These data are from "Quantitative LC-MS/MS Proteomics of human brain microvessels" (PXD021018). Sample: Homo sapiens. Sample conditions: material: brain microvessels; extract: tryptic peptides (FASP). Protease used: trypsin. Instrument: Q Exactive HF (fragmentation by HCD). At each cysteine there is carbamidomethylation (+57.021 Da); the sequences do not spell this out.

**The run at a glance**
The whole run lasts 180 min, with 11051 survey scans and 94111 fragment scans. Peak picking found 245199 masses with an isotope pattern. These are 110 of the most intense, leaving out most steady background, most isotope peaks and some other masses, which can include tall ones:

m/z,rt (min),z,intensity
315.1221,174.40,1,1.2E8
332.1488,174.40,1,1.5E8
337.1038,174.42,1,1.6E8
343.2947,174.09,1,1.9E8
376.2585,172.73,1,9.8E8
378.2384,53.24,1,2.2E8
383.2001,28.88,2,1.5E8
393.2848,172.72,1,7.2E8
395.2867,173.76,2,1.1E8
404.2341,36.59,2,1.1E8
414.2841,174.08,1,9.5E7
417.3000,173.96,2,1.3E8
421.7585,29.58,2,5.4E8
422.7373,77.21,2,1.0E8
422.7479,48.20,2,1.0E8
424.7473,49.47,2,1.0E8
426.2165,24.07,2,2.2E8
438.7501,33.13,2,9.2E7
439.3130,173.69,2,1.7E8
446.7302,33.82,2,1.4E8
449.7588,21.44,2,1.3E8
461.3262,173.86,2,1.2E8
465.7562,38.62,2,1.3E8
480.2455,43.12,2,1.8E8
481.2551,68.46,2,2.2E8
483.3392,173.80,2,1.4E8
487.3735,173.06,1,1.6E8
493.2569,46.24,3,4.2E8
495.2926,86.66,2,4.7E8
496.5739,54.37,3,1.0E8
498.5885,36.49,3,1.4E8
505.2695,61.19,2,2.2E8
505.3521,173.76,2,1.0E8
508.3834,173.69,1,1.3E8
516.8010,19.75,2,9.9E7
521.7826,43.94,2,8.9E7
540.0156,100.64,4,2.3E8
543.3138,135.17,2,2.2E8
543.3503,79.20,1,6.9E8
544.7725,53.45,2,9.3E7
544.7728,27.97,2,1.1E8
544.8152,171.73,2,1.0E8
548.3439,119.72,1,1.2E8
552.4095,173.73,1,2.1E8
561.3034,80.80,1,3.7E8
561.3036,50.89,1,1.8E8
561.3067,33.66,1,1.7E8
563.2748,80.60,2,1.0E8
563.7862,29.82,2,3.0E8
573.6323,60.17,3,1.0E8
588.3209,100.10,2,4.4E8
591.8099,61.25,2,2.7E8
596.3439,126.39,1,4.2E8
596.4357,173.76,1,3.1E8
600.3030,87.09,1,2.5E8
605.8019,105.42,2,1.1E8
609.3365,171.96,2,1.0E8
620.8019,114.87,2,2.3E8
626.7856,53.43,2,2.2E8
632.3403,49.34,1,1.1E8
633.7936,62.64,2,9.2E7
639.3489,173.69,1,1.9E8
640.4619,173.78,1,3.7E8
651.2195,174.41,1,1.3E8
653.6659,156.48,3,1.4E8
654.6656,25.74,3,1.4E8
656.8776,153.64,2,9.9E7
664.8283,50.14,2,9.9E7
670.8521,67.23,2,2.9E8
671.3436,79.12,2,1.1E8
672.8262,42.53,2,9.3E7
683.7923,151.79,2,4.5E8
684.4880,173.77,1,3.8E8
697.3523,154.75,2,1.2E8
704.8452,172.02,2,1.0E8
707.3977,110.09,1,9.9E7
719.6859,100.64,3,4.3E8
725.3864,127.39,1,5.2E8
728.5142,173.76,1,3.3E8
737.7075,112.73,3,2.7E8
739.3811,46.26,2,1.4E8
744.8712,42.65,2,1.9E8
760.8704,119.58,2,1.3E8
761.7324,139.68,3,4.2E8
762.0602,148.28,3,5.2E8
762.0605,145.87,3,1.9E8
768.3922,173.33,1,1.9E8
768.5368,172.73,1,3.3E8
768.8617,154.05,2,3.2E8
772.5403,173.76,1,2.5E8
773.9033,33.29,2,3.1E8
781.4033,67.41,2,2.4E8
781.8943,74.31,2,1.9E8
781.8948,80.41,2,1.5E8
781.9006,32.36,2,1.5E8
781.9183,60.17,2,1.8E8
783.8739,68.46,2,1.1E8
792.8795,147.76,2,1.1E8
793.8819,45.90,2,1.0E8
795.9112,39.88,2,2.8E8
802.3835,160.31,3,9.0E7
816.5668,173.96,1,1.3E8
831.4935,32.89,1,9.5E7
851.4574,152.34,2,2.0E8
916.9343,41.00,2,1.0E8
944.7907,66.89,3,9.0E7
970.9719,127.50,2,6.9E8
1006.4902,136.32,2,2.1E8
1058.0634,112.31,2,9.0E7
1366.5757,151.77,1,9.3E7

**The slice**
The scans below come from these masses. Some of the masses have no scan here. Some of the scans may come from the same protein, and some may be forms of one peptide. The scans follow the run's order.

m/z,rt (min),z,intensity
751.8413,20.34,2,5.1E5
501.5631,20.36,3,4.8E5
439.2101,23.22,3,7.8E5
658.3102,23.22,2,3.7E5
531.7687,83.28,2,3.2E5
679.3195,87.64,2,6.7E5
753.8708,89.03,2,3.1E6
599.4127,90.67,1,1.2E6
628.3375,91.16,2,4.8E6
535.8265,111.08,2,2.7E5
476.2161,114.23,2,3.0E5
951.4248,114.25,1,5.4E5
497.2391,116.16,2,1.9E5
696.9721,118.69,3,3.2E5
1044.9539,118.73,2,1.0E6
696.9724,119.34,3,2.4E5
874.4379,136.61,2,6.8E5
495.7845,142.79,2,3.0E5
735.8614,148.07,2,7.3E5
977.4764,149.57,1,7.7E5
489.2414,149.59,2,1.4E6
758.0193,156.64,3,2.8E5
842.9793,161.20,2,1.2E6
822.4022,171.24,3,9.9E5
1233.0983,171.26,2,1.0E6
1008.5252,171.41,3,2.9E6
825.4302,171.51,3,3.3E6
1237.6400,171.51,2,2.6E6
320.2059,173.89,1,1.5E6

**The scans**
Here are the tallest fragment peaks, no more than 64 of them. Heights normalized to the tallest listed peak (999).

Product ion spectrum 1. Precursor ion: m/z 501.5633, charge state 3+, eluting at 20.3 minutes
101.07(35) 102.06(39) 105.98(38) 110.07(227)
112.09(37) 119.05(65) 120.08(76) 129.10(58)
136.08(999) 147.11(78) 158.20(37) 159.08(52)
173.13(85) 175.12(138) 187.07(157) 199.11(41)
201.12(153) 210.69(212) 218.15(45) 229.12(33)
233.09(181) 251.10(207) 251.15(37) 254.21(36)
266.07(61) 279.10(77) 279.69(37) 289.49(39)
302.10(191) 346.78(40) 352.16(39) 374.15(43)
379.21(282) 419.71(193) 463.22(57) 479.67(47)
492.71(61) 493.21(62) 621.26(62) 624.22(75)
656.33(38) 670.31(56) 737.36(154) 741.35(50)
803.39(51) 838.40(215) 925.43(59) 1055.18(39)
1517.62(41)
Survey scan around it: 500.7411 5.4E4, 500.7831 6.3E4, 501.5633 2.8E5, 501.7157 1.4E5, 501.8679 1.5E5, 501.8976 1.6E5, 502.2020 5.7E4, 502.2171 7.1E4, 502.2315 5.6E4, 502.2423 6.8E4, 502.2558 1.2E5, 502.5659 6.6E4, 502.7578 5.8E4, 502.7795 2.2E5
Identified fragments:
m/z 147.11: y(1)
m/z 218.15: y(2)
m/z 670.31: y(6)
m/z 741.35: y(7)
m/z 838.40: y(8)
m/z 419.71: y(8)^2+
m/z 925.43: y(9)
m/z 463.22: y(9)^2+
m/z 279.10: b(2)
m/z 129.10: y(1)-18
m/z 201.12: y(2)-17
m/z 251.10: a(2)
m/z 159.08: internal DA-28
m/z 187.07: internal DA
m/z 229.12: internal DL
m/z 302.10: internal DAD
m/z 621.26: internal PAGHEE
m/z 102.06: Imm-E
m/z 110.07: Imm-H
m/z 136.08: Imm-Y
Ranking:
  YDADLSPAGHEEAK [0.99]

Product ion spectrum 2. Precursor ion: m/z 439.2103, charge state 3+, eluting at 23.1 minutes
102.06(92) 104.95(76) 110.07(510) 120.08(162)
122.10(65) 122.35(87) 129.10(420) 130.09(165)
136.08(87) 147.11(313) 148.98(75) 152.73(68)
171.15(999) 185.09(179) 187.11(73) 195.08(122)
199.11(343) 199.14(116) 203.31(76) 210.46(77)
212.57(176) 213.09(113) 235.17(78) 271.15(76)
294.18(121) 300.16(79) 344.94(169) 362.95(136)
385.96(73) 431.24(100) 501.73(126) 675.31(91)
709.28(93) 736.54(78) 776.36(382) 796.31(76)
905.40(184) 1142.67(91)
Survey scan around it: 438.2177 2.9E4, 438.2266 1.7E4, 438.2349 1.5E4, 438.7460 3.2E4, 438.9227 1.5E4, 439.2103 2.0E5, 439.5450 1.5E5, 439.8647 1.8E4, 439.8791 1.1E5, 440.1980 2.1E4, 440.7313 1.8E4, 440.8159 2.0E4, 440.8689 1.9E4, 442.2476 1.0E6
Identified fragments:
m/z 147.11: y(1)
m/z 294.18: y(2)
m/z 431.24: y(3)
m/z 675.31: y(5)
m/z 776.36: y(6)
m/z 905.40: y(7)
m/z 501.73: y(8)^2+
m/z 199.14: b(2)
m/z 129.10: y(1)-18
m/z 130.09: y(1)-17
m/z 171.15: a(2)
m/z 185.09: internal DP-28
m/z 213.09: internal DP
m/z 709.28: internal PETDEH
m/z 102.06: Imm-E
m/z 110.07: Imm-H
m/z 120.08: Imm-F
Ranking:
  VVDPETDEHFK [0.99]

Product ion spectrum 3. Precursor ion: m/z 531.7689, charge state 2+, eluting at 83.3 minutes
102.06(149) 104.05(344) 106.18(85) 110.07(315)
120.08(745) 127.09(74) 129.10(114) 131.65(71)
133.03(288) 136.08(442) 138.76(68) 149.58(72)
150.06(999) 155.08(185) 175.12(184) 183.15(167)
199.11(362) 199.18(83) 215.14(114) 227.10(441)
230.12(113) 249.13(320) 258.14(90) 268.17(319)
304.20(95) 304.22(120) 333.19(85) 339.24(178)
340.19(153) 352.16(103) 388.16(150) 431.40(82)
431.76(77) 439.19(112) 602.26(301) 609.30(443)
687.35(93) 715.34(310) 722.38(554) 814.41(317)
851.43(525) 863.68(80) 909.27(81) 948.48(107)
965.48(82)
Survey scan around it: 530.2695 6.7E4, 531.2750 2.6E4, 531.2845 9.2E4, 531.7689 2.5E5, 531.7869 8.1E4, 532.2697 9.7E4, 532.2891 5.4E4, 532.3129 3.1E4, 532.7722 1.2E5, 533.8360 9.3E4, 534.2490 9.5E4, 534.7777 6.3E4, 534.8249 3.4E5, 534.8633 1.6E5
Identified fragments:
m/z 150.06: y(1)
m/z 249.13: y(2)
m/z 388.16: b(3)
m/z 602.26: b(5)
m/z 715.34: b(6)
m/z 814.41: b(7)
m/z 687.35: a(6)
m/z 352.16: internal HVD
m/z 439.19: internal SHVD
m/z 104.05: Imm-M
m/z 110.07: Imm-H
m/z 136.08: Imm-Y
Ranking:
  YSHVDLVVM [0.99]

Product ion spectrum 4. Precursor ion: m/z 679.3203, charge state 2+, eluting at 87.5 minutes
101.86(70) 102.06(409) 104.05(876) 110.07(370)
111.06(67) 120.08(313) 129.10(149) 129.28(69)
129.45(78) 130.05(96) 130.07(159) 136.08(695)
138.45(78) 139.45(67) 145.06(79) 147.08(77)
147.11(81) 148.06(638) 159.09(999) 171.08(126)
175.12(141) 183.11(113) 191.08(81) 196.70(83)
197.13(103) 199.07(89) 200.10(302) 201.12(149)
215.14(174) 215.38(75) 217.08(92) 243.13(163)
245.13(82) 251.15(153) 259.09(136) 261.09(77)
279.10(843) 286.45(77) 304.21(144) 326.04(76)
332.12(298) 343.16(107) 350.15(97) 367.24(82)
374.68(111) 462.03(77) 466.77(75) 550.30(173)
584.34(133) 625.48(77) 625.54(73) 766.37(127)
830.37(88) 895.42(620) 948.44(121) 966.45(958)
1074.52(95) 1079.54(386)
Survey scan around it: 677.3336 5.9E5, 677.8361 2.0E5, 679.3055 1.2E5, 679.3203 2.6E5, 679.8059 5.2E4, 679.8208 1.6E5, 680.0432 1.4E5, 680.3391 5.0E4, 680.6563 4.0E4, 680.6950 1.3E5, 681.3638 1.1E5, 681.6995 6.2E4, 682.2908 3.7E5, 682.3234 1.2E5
Identified fragments:
m/z 148.06: y(1)
m/z 279.10: y(2)
m/z 251.15: b(2)
m/z 550.30: b(5)
m/z 766.37: b(7)
m/z 895.42: b(8)
m/z 966.45: b(9)
m/z 1079.54: b(10)
m/z 130.05: y(1)-18
m/z 261.09: y(2)-18
m/z 374.68: b(7)-18^2+
m/z 948.44: b(9)-18
m/z 183.11: internal LS-18
m/z 199.07: internal SE-18
m/z 201.12: internal LS
m/z 215.14: internal LE-28
m/z 217.08: internal SE
m/z 243.13: internal LE
m/z 245.13: internal IM
m/z 259.09: internal EE
m/z 102.06: Imm-E
m/z 104.05: Imm-M
m/z 110.07: Imm-H
Ranking:
  HLEGLSEEAIME [0.99]

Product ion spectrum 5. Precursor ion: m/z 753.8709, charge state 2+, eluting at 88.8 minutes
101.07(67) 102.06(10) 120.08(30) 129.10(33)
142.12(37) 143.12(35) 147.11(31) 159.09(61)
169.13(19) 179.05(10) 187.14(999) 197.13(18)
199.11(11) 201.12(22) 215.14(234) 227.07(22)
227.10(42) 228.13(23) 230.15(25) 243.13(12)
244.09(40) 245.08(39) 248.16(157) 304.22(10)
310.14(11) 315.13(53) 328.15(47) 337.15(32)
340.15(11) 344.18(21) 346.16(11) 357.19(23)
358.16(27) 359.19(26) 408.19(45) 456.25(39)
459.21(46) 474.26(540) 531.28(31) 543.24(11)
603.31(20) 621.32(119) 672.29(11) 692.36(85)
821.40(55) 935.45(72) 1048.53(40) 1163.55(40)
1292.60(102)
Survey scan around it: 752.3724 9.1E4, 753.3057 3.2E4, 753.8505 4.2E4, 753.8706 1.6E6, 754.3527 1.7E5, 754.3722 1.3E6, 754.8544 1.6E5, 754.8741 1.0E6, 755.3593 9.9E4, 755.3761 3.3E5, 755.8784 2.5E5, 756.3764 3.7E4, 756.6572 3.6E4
Identified fragments:
m/z 147.11: y(1)
m/z 248.16: y(2)
m/z 474.26: y(4)
m/z 621.32: y(5)
m/z 692.36: y(6)
m/z 821.40: y(7)
m/z 935.45: y(8)
m/z 1048.53: y(9)
m/z 1163.55: y(10)
m/z 1292.60: y(11)
m/z 215.14: b(2)
m/z 344.18: b(3)
m/z 459.21: b(4)
m/z 129.10: y(1)-18
m/z 230.15: y(2)-18
m/z 359.19: y(3)-18
m/z 456.25: y(4)-18
m/z 603.31: y(5)-18
m/z 197.13: b(2)-18
m/z 187.14: a(2)
m/z 199.11: internal PE-28
m/z 227.07: internal ED-18
m/z 227.10: internal PE
m/z 228.13: internal LN
m/z 243.13: internal IE
m/z 244.09: internal NE
m/z 245.08: internal ED
m/z 310.14: internal PET-18
m/z 315.13: internal NEA
m/z 328.15: internal PET
m/z 340.15: internal IED-18
m/z 358.16: internal IED
m/z 102.06: Imm-E
m/z 120.08: Imm-F
Ranking:
  TIEDLNEAFPETK [0.99]

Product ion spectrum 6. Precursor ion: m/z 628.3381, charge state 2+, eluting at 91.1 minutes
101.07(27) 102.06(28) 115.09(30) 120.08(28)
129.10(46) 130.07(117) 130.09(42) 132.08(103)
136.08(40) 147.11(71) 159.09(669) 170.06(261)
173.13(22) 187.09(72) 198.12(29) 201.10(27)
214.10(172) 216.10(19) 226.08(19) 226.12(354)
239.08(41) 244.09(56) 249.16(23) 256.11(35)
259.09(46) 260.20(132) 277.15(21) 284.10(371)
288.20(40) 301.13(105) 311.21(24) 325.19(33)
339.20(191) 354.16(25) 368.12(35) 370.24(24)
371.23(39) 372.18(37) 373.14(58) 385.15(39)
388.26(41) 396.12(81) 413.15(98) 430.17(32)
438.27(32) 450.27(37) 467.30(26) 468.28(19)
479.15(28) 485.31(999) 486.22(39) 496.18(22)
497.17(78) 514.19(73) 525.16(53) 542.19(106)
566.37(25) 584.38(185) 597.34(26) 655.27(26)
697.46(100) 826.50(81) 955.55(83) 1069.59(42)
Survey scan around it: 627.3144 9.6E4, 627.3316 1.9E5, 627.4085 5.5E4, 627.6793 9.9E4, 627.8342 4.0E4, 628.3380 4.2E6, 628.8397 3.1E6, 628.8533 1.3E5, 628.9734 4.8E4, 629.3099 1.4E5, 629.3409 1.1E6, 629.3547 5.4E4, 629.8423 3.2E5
Identified fragments:
m/z 147.11: y(1)
m/z 260.20: y(2)
m/z 388.26: y(3)
m/z 485.31: y(4)
m/z 584.38: y(5)
m/z 697.46: y(6)
m/z 826.50: y(7)
m/z 955.55: y(8)
m/z 1069.59: y(9)
m/z 301.13: b(2)
m/z 430.17: b(3)
m/z 129.10: y(1)-18
m/z 130.09: y(1)-17
m/z 370.24: y(3)-18
m/z 371.23: y(3)-17
m/z 467.30: y(4)-18
m/z 468.28: y(4)-17
m/z 284.10: b(2)-17
m/z 413.15: b(3)-17
m/z 542.19: b(4)-17
m/z 655.27: b(5)-17
m/z 198.12: internal PQ-28
m/z 216.10: internal NE-28
m/z 226.08: internal NE-18
m/z 226.12: internal PQ
m/z 244.09: internal NE
m/z 259.09: internal EE
m/z 325.19: internal VPQ
m/z 339.20: internal PQI
m/z 354.16: internal EEI-18
m/z 372.18: internal EEI
m/z 373.14: internal NEE
m/z 438.27: internal IVPQ
m/z 486.22: internal NEEI
m/z 101.07: Imm-Q
m/z 102.06: Imm-E
m/z 159.09: Imm-W
Ranking:
  WNEEIVPQIK [0.99]

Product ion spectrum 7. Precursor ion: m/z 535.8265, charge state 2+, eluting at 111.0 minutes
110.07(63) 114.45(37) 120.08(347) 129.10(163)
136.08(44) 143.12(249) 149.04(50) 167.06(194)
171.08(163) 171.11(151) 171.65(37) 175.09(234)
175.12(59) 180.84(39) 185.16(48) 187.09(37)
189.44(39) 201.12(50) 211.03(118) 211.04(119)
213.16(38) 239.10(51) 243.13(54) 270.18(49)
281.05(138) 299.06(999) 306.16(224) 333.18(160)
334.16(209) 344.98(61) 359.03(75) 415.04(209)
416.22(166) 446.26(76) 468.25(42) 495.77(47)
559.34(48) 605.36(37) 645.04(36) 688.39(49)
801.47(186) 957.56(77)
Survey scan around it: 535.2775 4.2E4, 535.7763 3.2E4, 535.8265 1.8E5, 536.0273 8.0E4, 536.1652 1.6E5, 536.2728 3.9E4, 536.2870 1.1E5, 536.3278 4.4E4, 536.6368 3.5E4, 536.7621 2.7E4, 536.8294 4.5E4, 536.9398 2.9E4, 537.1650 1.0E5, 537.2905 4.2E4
Identified fragments:
m/z 333.18: y(3)
m/z 446.26: y(4)
m/z 559.34: y(5)
m/z 688.39: y(6)
m/z 801.47: y(7)
m/z 957.56: y(9)
m/z 171.11: b(2)
m/z 270.18: b(3)
m/z 129.10: y(1)-18
m/z 143.12: a(2)
Ranking:
  LGVIELIGEK [0.99]

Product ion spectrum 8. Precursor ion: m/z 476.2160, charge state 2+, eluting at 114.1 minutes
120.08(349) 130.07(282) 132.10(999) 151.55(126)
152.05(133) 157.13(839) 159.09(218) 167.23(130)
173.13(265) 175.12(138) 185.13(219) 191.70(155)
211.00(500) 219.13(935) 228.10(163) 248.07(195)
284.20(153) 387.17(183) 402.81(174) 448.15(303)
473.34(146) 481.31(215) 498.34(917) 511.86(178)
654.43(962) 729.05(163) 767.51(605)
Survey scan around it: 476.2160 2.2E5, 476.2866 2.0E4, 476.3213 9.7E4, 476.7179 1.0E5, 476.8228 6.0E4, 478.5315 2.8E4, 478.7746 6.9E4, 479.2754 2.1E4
Identified fragments:
m/z 132.10: y(1)
m/z 219.13: y(2)
m/z 248.07: b(2)
m/z 448.15: b(4)
m/z 387.17: internal AEW
m/z 159.09: Imm-W
Ranking:
  SCAEWVSL [0.98]

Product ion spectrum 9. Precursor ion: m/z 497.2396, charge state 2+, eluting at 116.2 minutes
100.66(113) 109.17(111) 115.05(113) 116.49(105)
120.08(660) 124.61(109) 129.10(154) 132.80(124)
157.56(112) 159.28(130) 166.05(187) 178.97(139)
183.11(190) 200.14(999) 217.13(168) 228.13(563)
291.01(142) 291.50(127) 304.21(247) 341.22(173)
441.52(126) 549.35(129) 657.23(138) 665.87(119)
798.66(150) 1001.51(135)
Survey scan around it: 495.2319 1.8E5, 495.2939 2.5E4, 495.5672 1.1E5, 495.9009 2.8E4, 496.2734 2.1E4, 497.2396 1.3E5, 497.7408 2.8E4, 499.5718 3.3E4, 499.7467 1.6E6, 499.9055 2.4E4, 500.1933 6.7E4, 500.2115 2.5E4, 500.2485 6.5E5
Identified fragments:
m/z 166.05: y(1)
m/z 228.13: b(2)
m/z 341.22: b(3)
m/z 200.14: a(2)
m/z 120.08: Imm-F
Ranking:
  NLIPFDQM[+15.9949] [0.35]
  another sequence or form [0.65]

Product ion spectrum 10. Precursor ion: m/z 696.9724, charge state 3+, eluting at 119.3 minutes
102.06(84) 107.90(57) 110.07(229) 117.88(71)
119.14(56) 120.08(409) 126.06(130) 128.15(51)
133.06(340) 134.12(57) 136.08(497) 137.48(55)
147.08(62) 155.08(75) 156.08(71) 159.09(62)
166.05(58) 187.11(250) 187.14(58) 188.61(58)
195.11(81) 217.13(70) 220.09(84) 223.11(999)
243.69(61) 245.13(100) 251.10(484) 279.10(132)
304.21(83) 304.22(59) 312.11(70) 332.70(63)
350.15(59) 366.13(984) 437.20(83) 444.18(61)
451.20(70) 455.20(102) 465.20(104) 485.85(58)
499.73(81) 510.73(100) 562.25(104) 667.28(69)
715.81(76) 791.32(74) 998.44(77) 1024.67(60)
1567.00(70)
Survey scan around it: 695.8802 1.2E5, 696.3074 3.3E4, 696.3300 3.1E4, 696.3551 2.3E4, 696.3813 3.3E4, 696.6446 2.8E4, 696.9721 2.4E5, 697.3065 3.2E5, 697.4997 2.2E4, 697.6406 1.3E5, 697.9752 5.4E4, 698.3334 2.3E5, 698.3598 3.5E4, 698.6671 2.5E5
Identified fragments:
m/z 133.06: y(1)
m/z 220.09: y(2)
m/z 667.28: y(11)^2+
m/z 715.81: y(12)^2+
m/z 251.10: b(2)
m/z 366.13: b(3)
m/z 465.20: b(4)
m/z 562.25: b(5)
m/z 223.11: a(2)
m/z 437.20: a(4)
m/z 195.11: internal PP
m/z 217.13: internal PF-28
m/z 245.13: internal PF
m/z 279.10: internal YD
m/z 350.15: internal PDH
m/z 455.20: internal PPME
m/z 102.06: Imm-E
m/z 110.07: Imm-H
m/z 120.08: Imm-F
m/z 136.08: Imm-Y
Ranking:
  SYDVPPPPMEPDHPFYSN [0.90]

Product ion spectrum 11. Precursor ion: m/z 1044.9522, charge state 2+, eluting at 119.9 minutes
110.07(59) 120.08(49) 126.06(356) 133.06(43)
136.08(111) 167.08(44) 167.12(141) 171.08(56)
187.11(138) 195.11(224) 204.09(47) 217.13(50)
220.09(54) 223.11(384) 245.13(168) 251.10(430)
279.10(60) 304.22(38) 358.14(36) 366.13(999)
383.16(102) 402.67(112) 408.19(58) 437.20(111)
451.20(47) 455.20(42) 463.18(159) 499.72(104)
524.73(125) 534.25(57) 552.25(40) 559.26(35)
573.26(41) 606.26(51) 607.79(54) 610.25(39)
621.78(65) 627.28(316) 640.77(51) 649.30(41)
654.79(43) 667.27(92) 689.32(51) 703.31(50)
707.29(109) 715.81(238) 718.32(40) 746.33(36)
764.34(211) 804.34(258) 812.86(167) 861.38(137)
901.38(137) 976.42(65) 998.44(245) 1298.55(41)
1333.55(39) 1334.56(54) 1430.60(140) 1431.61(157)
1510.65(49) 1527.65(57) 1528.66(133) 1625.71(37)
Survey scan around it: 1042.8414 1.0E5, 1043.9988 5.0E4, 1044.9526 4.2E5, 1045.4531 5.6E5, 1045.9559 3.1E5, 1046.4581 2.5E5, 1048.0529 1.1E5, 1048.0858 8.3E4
Same neutral mass as scan 10, in a different charge state. Recurring here: scan 10's b(2), b(3), y(1), y(2), y(11)^2+ and y(12)^2+.
Identified fragments:
m/z 133.06: y(1)
m/z 220.09: y(2)
m/z 383.16: y(3)
m/z 627.28: y(5)
m/z 764.34: y(6)
m/z 976.42: y(8)
m/z 1333.55: y(11)
m/z 667.27: y(11)^2+
m/z 1430.60: y(12)
m/z 715.81: y(12)^2+
m/z 1527.65: y(13)
m/z 812.86: y(14)^2+
m/z 251.10: b(2)
m/z 366.13: b(3)
m/z 610.25: y(5)-17
m/z 746.33: y(6)-18
m/z 707.29: y(12)-17^2+
m/z 1510.65: y(13)-17
m/z 804.34: y(14)-17^2+
m/z 223.11: a(2)
m/z 167.12: internal PP-28
m/z 195.11: internal PP
m/z 217.13: internal PF-28
m/z 245.13: internal PF
m/z 279.10: internal YD
m/z 358.14: internal PME
m/z 408.19: internal PFY
m/z 455.20: internal PPME
m/z 552.25: internal PPPME
m/z 649.30: internal PPPPME
m/z 110.07: Imm-H
m/z 120.08: Imm-F
m/z 136.08: Imm-Y
m/z 1334.56: y(11) isotope
m/z 1431.61: y(12) isotope
Ranking:
  SYDVPPPPMEPDHPFYSN [0.98]

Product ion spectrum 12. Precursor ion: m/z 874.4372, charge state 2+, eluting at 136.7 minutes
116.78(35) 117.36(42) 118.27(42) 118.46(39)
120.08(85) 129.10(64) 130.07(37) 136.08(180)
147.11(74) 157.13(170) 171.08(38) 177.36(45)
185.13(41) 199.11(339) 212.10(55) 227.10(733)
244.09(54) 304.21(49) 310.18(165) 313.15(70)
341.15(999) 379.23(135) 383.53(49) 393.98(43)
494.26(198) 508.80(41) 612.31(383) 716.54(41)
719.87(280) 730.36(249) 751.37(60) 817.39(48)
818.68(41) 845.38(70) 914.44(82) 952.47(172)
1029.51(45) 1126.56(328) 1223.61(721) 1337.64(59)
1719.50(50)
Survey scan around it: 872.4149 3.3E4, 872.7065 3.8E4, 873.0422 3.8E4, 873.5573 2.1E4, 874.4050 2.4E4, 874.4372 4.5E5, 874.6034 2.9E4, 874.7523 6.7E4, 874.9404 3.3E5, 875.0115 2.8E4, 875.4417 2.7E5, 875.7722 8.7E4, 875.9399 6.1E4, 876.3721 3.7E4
Identified fragments:
m/z 147.11: y(1)
m/z 310.18: y(2)
m/z 730.36: y(5)
m/z 845.38: y(6)
m/z 1029.51: y(8)
m/z 1126.56: y(9)
m/z 1223.61: y(10)
m/z 612.31: y(10)^2+
m/z 1337.64: y(11)
m/z 185.13: b(2)
m/z 129.10: y(1)-18
m/z 157.13: a(2)
m/z 341.15: internal PEN
m/z 379.23: internal PPAI
m/z 494.26: internal PPAID
m/z 136.08: Imm-Y
Ranking:
  ALPENPPAIDWAYYK [0.99]

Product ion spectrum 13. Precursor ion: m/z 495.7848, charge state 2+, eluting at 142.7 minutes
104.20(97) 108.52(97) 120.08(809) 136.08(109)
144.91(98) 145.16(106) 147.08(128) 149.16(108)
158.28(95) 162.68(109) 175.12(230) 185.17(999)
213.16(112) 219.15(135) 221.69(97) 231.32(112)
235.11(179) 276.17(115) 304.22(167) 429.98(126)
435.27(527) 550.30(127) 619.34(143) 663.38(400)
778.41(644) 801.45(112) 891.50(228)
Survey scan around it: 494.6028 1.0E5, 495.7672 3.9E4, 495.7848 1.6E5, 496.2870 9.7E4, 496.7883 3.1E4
Identified fragments:
m/z 175.12: y(1)
m/z 435.27: y(3)
m/z 550.30: y(4)
m/z 663.38: y(5)
m/z 778.41: y(6)
m/z 891.50: y(7)
m/z 213.16: b(2)
m/z 185.17: a(2)
m/z 120.08: Imm-F
Ranking:
  VLDLDLFR [0.99]

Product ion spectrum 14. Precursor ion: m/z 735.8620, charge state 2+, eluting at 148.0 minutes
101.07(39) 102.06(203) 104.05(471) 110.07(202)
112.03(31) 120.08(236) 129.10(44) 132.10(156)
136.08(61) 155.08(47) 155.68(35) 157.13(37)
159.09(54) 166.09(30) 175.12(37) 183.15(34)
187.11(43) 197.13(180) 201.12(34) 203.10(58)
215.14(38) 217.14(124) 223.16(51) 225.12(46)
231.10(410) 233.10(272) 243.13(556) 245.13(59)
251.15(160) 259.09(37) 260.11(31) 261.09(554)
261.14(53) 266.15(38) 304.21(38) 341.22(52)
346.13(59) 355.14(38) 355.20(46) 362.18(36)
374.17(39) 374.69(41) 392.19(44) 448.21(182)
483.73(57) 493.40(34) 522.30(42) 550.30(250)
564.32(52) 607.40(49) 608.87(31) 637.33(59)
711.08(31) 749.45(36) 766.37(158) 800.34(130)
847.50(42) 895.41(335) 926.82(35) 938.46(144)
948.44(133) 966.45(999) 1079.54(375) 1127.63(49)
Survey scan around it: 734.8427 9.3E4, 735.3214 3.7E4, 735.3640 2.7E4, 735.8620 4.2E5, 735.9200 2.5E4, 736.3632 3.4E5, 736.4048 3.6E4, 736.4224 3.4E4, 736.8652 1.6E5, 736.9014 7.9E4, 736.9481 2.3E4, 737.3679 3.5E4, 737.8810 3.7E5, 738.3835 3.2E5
Against scan 4, this peptide measures about 113.08 Da heavier. Shared peaks include scan 4's b(2), b(5), b(7), b(8), b(9) and b(10). Moved by the same mass: that scan's y(1) to 261.14 (y(2) here), y(2) to 392.19 (y(3) here).
Identified fragments:
m/z 132.10: y(1)
m/z 261.14: y(2)
m/z 392.19: y(3)
m/z 251.15: b(2)
m/z 550.30: b(5)
m/z 637.33: b(6)
m/z 766.37: b(7)
m/z 895.41: b(8)
m/z 448.21: b(8)^2+
m/z 966.45: b(9)
m/z 483.73: b(9)^2+
m/z 1079.54: b(10)
m/z 243.13: y(2)-18
m/z 374.17: y(3)-18
m/z 362.18: b(3)-18
m/z 374.69: b(7)-18^2+
m/z 948.44: b(9)-18
m/z 223.16: a(2)
m/z 522.30: a(5)
m/z 938.46: a(9)
m/z 201.12: internal LS
m/z 217.14: internal IM-28
m/z 231.10: internal EE-28
m/z 233.10: internal ME-28
m/z 245.13: internal IM
m/z 259.09: internal EE
m/z 261.09: internal ME
m/z 346.13: internal SEE
m/z 102.06: Imm-E
m/z 104.05: Imm-M
m/z 110.07: Imm-H
Ranking:
  HLEGLSEEAIMEL [0.99]

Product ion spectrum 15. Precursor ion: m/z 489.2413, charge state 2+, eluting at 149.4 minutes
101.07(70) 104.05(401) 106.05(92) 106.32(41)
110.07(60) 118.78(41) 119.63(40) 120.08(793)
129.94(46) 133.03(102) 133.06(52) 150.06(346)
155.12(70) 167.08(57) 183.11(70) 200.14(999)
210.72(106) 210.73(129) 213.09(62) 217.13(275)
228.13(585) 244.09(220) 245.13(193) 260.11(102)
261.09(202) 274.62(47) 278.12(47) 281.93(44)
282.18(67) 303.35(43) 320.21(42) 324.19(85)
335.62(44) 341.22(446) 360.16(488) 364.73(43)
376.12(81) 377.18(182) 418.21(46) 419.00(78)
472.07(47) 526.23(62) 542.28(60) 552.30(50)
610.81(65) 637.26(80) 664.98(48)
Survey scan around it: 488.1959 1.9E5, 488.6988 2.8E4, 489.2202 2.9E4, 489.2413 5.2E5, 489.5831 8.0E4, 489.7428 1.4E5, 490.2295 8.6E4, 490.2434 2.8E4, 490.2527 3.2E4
Identified fragments:
m/z 150.06: y(1)
m/z 278.12: y(2)
m/z 637.26: y(5)
m/z 228.13: b(2)
m/z 341.22: b(3)
m/z 260.11: y(2)-18
m/z 261.09: y(2)-17
m/z 376.12: y(3)-17
m/z 324.19: b(3)-17
m/z 200.14: a(2)
m/z 217.13: internal PF-28
m/z 244.09: internal DQ
m/z 245.13: internal PF
m/z 360.16: internal PFD
m/z 101.07: Imm-Q
m/z 104.05: Imm-M
m/z 120.08: Imm-F
Ranking:
  NLIPFDQM [0.95]

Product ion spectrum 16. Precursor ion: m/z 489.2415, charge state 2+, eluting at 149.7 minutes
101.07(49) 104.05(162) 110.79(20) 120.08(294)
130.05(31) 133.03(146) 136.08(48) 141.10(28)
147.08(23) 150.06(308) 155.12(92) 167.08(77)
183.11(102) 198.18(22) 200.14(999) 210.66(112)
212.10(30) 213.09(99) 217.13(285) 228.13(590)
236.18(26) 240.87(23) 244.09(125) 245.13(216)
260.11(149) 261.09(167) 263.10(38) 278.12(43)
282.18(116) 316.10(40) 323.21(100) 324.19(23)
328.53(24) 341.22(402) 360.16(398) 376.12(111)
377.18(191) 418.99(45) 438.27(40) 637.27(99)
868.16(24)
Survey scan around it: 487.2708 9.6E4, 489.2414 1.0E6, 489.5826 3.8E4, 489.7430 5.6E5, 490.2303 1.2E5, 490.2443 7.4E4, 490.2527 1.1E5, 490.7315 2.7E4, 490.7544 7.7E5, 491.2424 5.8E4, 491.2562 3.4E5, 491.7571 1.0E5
Same precursor as scan 15 and at about the same time. The peaks in common include that scan's b(2), b(3), y(1), y(2) and y(5).
Identified fragments:
m/z 150.06: y(1)
m/z 278.12: y(2)
m/z 637.27: y(5)
m/z 228.13: b(2)
m/z 341.22: b(3)
m/z 438.27: b(4)
m/z 260.11: y(2)-18
m/z 261.09: y(2)-17
m/z 376.12: y(3)-17
m/z 323.21: b(3)-18
m/z 324.19: b(3)-17
m/z 200.14: a(2)
m/z 217.13: internal PF-28
m/z 244.09: internal DQ
m/z 245.13: internal PF
m/z 263.10: internal FD
m/z 360.16: internal PFD
m/z 101.07: Imm-Q
m/z 104.05: Imm-M
m/z 120.08: Imm-F
Ranking:
  NLIPFDQM [0.99]

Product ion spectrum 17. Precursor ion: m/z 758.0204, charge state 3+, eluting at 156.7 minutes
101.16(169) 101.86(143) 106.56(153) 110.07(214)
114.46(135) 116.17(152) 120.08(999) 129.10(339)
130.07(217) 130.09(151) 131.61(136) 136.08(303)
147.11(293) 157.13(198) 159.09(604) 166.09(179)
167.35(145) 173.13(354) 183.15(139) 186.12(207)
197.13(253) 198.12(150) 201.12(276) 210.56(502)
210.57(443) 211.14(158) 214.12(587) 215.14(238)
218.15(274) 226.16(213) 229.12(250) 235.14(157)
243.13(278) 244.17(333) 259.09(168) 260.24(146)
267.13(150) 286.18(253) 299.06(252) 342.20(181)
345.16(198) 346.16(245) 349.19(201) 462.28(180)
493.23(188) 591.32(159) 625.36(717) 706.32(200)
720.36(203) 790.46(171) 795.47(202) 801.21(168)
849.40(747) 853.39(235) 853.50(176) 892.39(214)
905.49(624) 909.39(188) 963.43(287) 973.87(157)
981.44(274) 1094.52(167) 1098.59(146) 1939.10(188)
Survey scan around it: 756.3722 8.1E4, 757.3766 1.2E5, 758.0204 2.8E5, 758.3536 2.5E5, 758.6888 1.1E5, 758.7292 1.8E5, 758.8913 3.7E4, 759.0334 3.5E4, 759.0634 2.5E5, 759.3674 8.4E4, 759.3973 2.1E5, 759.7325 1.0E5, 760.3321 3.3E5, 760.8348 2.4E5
Identified fragments:
m/z 147.11: y(1)
m/z 218.15: y(2)
m/z 349.19: y(3)
m/z 462.28: y(4)
m/z 591.32: y(5)
m/z 720.36: y(6)
m/z 849.40: y(7)
m/z 243.13: b(2)
m/z 981.44: b(8)
m/z 1094.52: b(9)
m/z 129.10: y(1)-18
m/z 130.09: y(1)-17
m/z 201.12: y(2)-17
m/z 706.32: b(6)-18
m/z 892.39: b(7)-18
m/z 963.43: b(8)-18
m/z 215.14: a(2)
m/z 110.07: Imm-H
m/z 159.09: Imm-W
Ranking:
  ELTDHQWALDDVEEELMAK [0.99]

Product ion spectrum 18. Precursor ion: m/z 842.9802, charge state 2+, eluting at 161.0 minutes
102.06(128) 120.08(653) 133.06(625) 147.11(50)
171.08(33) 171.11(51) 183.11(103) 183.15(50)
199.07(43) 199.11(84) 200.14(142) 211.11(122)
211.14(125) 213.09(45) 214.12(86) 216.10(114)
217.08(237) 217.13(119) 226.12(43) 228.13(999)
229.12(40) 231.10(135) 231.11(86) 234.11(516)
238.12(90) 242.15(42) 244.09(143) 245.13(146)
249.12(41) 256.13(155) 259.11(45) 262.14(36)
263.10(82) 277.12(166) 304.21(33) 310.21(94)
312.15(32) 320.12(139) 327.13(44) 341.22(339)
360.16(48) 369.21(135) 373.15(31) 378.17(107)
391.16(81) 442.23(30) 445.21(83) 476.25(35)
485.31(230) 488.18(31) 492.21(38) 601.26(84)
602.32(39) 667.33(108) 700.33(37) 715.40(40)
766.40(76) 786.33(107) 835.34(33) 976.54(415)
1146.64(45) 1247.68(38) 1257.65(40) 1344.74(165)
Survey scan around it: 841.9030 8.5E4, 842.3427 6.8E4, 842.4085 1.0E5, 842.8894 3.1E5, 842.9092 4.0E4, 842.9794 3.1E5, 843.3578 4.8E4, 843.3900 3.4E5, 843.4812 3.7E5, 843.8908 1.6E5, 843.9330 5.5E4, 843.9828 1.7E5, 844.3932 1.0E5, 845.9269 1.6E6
Identified fragments:
m/z 147.11: y(1)
m/z 262.14: y(2)
m/z 667.33: y(5)
m/z 766.40: y(6)
m/z 976.54: y(8)
m/z 1146.64: y(10)
m/z 1247.68: y(11)
m/z 1344.74: y(12)
m/z 228.13: b(2)
m/z 341.22: b(3)
m/z 211.11: b(2)-17
m/z 200.14: a(2)
m/z 238.12: internal PTG-18
m/z 256.13: internal PTG
m/z 310.21: internal PIV
m/z 369.21: internal LPTG
m/z 602.32: internal PIVYE
m/z 715.40: internal PIVYEL
m/z 102.06: Imm-E
Ranking:
  LNLPTGIPIVYELDK [0.99]

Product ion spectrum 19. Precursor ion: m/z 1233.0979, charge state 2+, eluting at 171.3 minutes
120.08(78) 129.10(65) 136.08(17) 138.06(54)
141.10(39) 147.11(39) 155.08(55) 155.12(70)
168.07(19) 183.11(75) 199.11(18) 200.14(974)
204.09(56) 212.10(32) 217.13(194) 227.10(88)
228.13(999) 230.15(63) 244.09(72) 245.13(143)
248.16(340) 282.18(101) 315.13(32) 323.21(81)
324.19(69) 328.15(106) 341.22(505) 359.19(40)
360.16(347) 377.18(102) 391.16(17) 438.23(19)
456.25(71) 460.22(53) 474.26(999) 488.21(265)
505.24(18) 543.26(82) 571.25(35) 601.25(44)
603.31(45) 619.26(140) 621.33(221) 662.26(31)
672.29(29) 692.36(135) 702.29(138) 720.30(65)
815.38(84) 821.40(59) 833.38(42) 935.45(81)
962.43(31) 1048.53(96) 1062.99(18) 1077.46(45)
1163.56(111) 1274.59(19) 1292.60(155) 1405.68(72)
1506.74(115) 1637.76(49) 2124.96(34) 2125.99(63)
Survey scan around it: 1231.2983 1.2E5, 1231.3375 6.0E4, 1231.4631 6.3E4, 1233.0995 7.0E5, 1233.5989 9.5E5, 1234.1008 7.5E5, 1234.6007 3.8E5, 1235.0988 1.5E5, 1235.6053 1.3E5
Against scan 5, the neutral mass is about 958.45 Da heavier. Recurring here: scan 5's y(4), y(5), y(6), y(7), y(8), y(9), y(10) and y(11).
Identified fragments:
m/z 147.11: y(1)
m/z 248.16: y(2)
m/z 474.26: y(4)
m/z 621.33: y(5)
m/z 692.36: y(6)
m/z 821.40: y(7)
m/z 935.45: y(8)
m/z 1048.53: y(9)
m/z 1163.56: y(10)
m/z 1292.60: y(11)
m/z 1405.68: y(12)
m/z 1506.74: y(13)
m/z 1637.76: y(14)
m/z 1062.99: y(18)^2+
m/z 228.13: b(2)
m/z 341.22: b(3)
m/z 129.10: y(1)-18
m/z 230.15: y(2)-18
m/z 359.19: y(3)-18
m/z 456.25: y(4)-18
m/z 603.31: y(5)-18
m/z 1274.59: y(11)-18
m/z 323.21: b(3)-18
m/z 324.19: b(3)-17
m/z 200.14: a(2)
m/z 199.11: internal PE-28
m/z 217.13: internal PF-28
m/z 227.10: internal PE
m/z 244.09: internal DQ
m/z 245.13: internal PF
m/z 315.13: internal NEA
m/z 328.15: internal PET
m/z 360.16: internal PFD
m/z 391.16: internal FDQ
m/z 488.21: internal PFDQ
m/z 619.26: internal PFDQM
m/z 720.30: internal PFDQMT
m/z 120.08: Imm-F
Ranking:
  NLIPFDQMTIEDLNEAFPETK [0.99]

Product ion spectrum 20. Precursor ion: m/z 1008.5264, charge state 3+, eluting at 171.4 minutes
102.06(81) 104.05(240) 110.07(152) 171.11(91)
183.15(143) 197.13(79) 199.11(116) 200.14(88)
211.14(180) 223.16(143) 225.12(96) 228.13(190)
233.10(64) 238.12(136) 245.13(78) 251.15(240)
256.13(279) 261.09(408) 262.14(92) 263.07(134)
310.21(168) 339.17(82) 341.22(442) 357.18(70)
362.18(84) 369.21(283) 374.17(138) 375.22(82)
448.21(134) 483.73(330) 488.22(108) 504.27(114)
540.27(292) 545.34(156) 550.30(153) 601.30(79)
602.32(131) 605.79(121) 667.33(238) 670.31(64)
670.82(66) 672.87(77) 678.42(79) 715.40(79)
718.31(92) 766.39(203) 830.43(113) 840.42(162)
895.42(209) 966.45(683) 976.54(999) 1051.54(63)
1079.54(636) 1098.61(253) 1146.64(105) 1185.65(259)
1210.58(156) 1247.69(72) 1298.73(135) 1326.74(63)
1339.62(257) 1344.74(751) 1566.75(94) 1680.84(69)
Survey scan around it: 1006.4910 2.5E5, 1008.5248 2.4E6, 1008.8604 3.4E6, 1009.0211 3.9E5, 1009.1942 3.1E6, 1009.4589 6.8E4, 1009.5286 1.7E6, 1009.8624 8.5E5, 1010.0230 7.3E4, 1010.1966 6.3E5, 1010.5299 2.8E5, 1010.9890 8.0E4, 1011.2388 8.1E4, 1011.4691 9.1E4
Compared with scan 18, this peptide measures about 1338.61 Da heavier. Shared peaks include scan 18's y(2), y(5), y(6), y(8), y(10), y(11) and y(12). Moved by the same mass: scan 18's b(2) to 1566.75 (b(14) here).
Identified fragments:
m/z 262.14: y(2)
m/z 375.22: y(3)
m/z 504.27: y(4)
m/z 667.33: y(5)
m/z 766.39: y(6)
m/z 976.54: y(8)
m/z 1146.64: y(10)
m/z 1247.69: y(11)
m/z 1344.74: y(12)
m/z 672.87: y(12)^2+
m/z 251.15: b(2)
m/z 550.30: b(5)
m/z 895.42: b(8)
m/z 448.21: b(8)^2+
m/z 966.45: b(9)
m/z 483.73: b(9)^2+
m/z 1079.54: b(10)
m/z 540.27: b(10)^2+
m/z 1210.58: b(11)
m/z 605.79: b(11)^2+
m/z 1339.62: b(12)
m/z 670.31: b(12)^2+
m/z 1566.75: b(14)
m/z 840.42: b(15)^2+
m/z 1326.74: y(12)-18
m/z 362.18: b(3)-18
m/z 223.16: a(2)
m/z 1051.54: a(10)
m/z 171.11: internal GL
m/z 183.15: internal LP-28
m/z 199.11: internal PT
m/z 200.14: internal LN-28
m/z 211.14: internal LP
m/z 228.13: internal LN
m/z 233.10: internal ME-28
m/z 238.12: internal PTG-18
m/z 245.13: internal IM
m/z 256.13: internal PTG
m/z 261.09: internal ME
m/z 310.21: internal PIV
m/z 339.17: internal ELN-18
m/z 341.22: internal LNL
m/z 357.18: internal ELN
m/z 369.21: internal LPTG
m/z 374.17: internal IME
m/z 488.22: internal MELN
m/z 602.32: internal PIVYE
m/z 715.40: internal PIVYEL
m/z 102.06: Imm-E
m/z 104.05: Imm-M
m/z 110.07: Imm-H
m/z 670.82: b(12)^2+ isotope
Ranking:
  HLEGLSEEAIMELNLPTGIPIVYELDK [0.99]

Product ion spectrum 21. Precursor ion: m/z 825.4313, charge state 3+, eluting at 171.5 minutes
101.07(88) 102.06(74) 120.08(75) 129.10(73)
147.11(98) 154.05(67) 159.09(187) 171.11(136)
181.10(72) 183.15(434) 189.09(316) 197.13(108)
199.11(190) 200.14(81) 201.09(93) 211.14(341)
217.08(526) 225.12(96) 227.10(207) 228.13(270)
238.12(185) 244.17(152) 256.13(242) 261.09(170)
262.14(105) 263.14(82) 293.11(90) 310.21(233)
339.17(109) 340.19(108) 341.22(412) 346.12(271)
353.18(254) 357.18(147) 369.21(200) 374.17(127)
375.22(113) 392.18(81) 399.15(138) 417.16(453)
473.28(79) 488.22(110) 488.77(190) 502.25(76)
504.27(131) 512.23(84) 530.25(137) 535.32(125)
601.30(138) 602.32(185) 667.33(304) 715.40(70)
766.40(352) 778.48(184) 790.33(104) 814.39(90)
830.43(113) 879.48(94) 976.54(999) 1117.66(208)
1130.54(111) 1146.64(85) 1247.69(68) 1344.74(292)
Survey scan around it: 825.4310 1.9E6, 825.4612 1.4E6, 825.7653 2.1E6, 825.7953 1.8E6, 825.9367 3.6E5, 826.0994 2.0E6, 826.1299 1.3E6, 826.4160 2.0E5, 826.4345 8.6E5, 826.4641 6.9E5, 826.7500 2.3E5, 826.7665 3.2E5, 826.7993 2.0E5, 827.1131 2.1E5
Against scan 20, the neutral mass is about 549.29 Da lighter. Recurring here: that scan's y(3), y(4), y(5), y(6), y(8), y(10), y(11) and y(12). Shifted by that mass: that scan's b(8) to 346.12 (b(3) here), b(9) to 417.16 (b(4) here), b(10) to 530.25 (b(5) here), b(12) to 790.33 (b(7) here).
Identified fragments:
m/z 147.11: y(1)
m/z 262.14: y(2)
m/z 375.22: y(3)
m/z 504.27: y(4)
m/z 667.33: y(5)
m/z 766.40: y(6)
m/z 879.48: y(7)
m/z 976.54: y(8)
m/z 488.77: y(8)^2+
m/z 1146.64: y(10)
m/z 1247.69: y(11)
m/z 1344.74: y(12)
m/z 217.08: b(2)
m/z 346.12: b(3)
m/z 417.16: b(4)
m/z 530.25: b(5)
m/z 790.33: b(7)
m/z 1130.54: b(10)
m/z 129.10: y(1)-18
m/z 399.15: b(4)-18
m/z 512.23: b(5)-18
m/z 189.09: a(2)
m/z 502.25: a(5)
m/z 171.11: internal GI
m/z 181.10: internal PT-18
m/z 183.15: internal LP-28
m/z 199.11: internal PT
m/z 200.14: internal LN-28
m/z 201.09: internal EA
m/z 211.14: internal LP
m/z 228.13: internal LN
m/z 238.12: internal PTG-18
m/z 256.13: internal PTG
m/z 261.09: internal ME
m/z 263.14: internal VY
m/z 293.11: internal YE
m/z 310.21: internal PIV
m/z 339.17: internal ELN-18
m/z 341.22: internal LNL
m/z 357.18: internal ELN
m/z 369.21: internal LPTG
m/z 374.17: internal IME
m/z 392.18: internal VYE
m/z 473.28: internal PIVY
m/z 488.22: internal MELN
m/z 602.32: internal PIVYE
m/z 715.40: internal PIVYEL
m/z 102.06: Imm-E
Ranking:
  SEEAIMELNLPTGIPIVYELDK [0.99]

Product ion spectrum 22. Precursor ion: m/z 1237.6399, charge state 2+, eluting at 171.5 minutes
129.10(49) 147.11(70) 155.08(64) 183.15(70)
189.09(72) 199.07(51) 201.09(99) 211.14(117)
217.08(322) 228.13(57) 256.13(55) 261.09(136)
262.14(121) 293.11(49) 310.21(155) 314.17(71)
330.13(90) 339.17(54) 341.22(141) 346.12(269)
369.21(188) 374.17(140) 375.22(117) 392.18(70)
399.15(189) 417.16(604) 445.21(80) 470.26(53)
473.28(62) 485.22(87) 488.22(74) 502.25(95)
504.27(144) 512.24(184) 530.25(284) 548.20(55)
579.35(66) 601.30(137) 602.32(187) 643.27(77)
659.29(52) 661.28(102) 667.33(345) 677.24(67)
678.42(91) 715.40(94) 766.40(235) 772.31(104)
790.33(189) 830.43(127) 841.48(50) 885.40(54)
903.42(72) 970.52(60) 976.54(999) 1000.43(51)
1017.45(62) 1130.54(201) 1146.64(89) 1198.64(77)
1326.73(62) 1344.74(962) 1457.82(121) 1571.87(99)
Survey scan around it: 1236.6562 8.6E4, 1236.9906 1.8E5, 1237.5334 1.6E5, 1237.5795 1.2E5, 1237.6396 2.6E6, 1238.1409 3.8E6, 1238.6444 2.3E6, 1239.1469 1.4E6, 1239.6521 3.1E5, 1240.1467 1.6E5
Same neutral mass as scan 21, at another charge and at about the same time. Shared peaks include scan 21's y(2), y(3), y(4), y(5), y(6), y(8), y(10) and y(12).
Identified fragments:
m/z 147.11: y(1)
m/z 262.14: y(2)
m/z 375.22: y(3)
m/z 504.27: y(4)
m/z 667.33: y(5)
m/z 766.40: y(6)
m/z 976.54: y(8)
m/z 1146.64: y(10)
m/z 1344.74: y(12)
m/z 1457.82: y(13)
m/z 1571.87: y(14)
m/z 217.08: b(2)
m/z 346.12: b(3)
m/z 417.16: b(4)
m/z 530.25: b(5)
m/z 661.28: b(6)
m/z 790.33: b(7)
m/z 903.42: b(8)
m/z 1017.45: b(9)
m/z 1130.54: b(10)
m/z 129.10: y(1)-18
m/z 1326.73: y(12)-18
m/z 199.07: b(2)-18
m/z 399.15: b(4)-18
m/z 512.24: b(5)-18
m/z 643.27: b(6)-18
m/z 772.31: b(7)-18
m/z 885.40: b(8)-18
m/z 1000.43: b(9)-17
m/z 189.09: a(2)
m/z 502.25: a(5)
m/z 183.15: internal LP-28
m/z 201.09: internal EA
m/z 211.14: internal LP
m/z 228.13: internal LN
m/z 256.13: internal PTG
m/z 261.09: internal ME
m/z 293.11: internal YE
m/z 310.21: internal PIV
m/z 314.17: internal EAI
m/z 330.13: internal EEA
m/z 341.22: internal LNL
m/z 369.21: internal LPTG
m/z 374.17: internal IME
m/z 392.18: internal VYE
m/z 445.21: internal EAIM
m/z 470.26: internal ELNL
m/z 473.28: internal PIVY
m/z 488.22: internal MELN
m/z 579.35: internal PTGIPI
m/z 602.32: internal PIVYE
m/z 715.40: internal PIVYEL
Ranking:
  SEEAIMELNLPTGIPIVYELDK [0.99]

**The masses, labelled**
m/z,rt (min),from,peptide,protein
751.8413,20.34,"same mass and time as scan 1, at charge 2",YDADLSPAGHEEAK,PGAM1 (or a close relative)
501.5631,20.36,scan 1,YDADLSPAGHEEAK,PGAM1 (or a close relative)
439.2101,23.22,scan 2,VVDPETDEHFK,NHERF2
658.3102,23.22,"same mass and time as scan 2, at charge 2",VVDPETDEHFK,NHERF2
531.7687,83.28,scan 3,YSHVDLVVM,SARS1
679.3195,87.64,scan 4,HLEGLSEEAIME,PGAM1
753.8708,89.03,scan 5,TIEDLNEAFPETK,ATP5PD
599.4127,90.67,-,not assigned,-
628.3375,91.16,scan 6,WNEEIVPQIK,PGAM1 (or a close relative)
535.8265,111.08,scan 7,LGVIELIGEK,EMILIN2
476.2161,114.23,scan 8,SCAEWVSL,ATP5PD
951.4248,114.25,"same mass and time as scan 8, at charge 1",SCAEWVSL,ATP5PD
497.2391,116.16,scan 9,NLIPFDQM[+15.9949] (only a guess),"ATP5PD, if the peptide is right"
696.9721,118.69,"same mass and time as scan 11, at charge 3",SYDVPPPPMEPDHPFYSN,PGAM1 (or a close relative)
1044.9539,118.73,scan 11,SYDVPPPPMEPDHPFYSN,PGAM1 (or a close relative)
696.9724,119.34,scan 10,SYDVPPPPMEPDHPFYSN,PGAM1 (or a close relative)
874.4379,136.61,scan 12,ALPENPPAIDWAYYK,ATP5PD
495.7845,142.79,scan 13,VLDLDLFR,SARS1
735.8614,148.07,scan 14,HLEGLSEEAIMEL,PGAM1
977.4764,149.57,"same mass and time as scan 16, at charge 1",NLIPFDQM,ATP5PD
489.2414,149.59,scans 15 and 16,NLIPFDQM,ATP5PD
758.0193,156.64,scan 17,ELTDHQWALDDVEEELMAK,EMC3
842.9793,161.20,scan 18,LNLPTGIPIVYELDK,PGAM1 (or a close relative)
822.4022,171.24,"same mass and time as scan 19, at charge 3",NLIPFDQMTIEDLNEAFPETK,ATP5PD
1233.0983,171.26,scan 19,NLIPFDQMTIEDLNEAFPETK,ATP5PD
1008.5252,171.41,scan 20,HLEGLSEEAIMELNLPTGIPIVYELDK,PGAM1
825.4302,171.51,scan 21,SEEAIMELNLPTGIPIVYELDK,PGAM1 (or a close relative)
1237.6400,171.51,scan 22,SEEAIMELNLPTGIPIVYELDK,PGAM1 (or a close relative)
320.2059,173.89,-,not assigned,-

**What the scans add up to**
- Scans 1, 4, 6, 10, 11, 14, 18, 20, 21 and 22: 8 peptides of Phosphoglycerate mutase 1 (PGAM1, P18669). These scans cover residues 26-39, 118-135, 167-176 and 196-222 of its 254 residues. 5 of the peptides could also come from a close relative.
- Scans 3 and 13: 2 peptides of Serine--tRNA ligase, cytoplasmic (SARS1, P49591). These scans cover residues 2-9 and 168-176 of its 514 residues.
- Scans 5, 8, 12, 15, 16 and 19: 5 peptides of ATP synthase peripheral stalk subunit d, mitochondrial (ATP5PD, O75947). These scans cover residues 44-58, 100-107 and 124-144 of its 161 residues. Scan 9 may belong here too.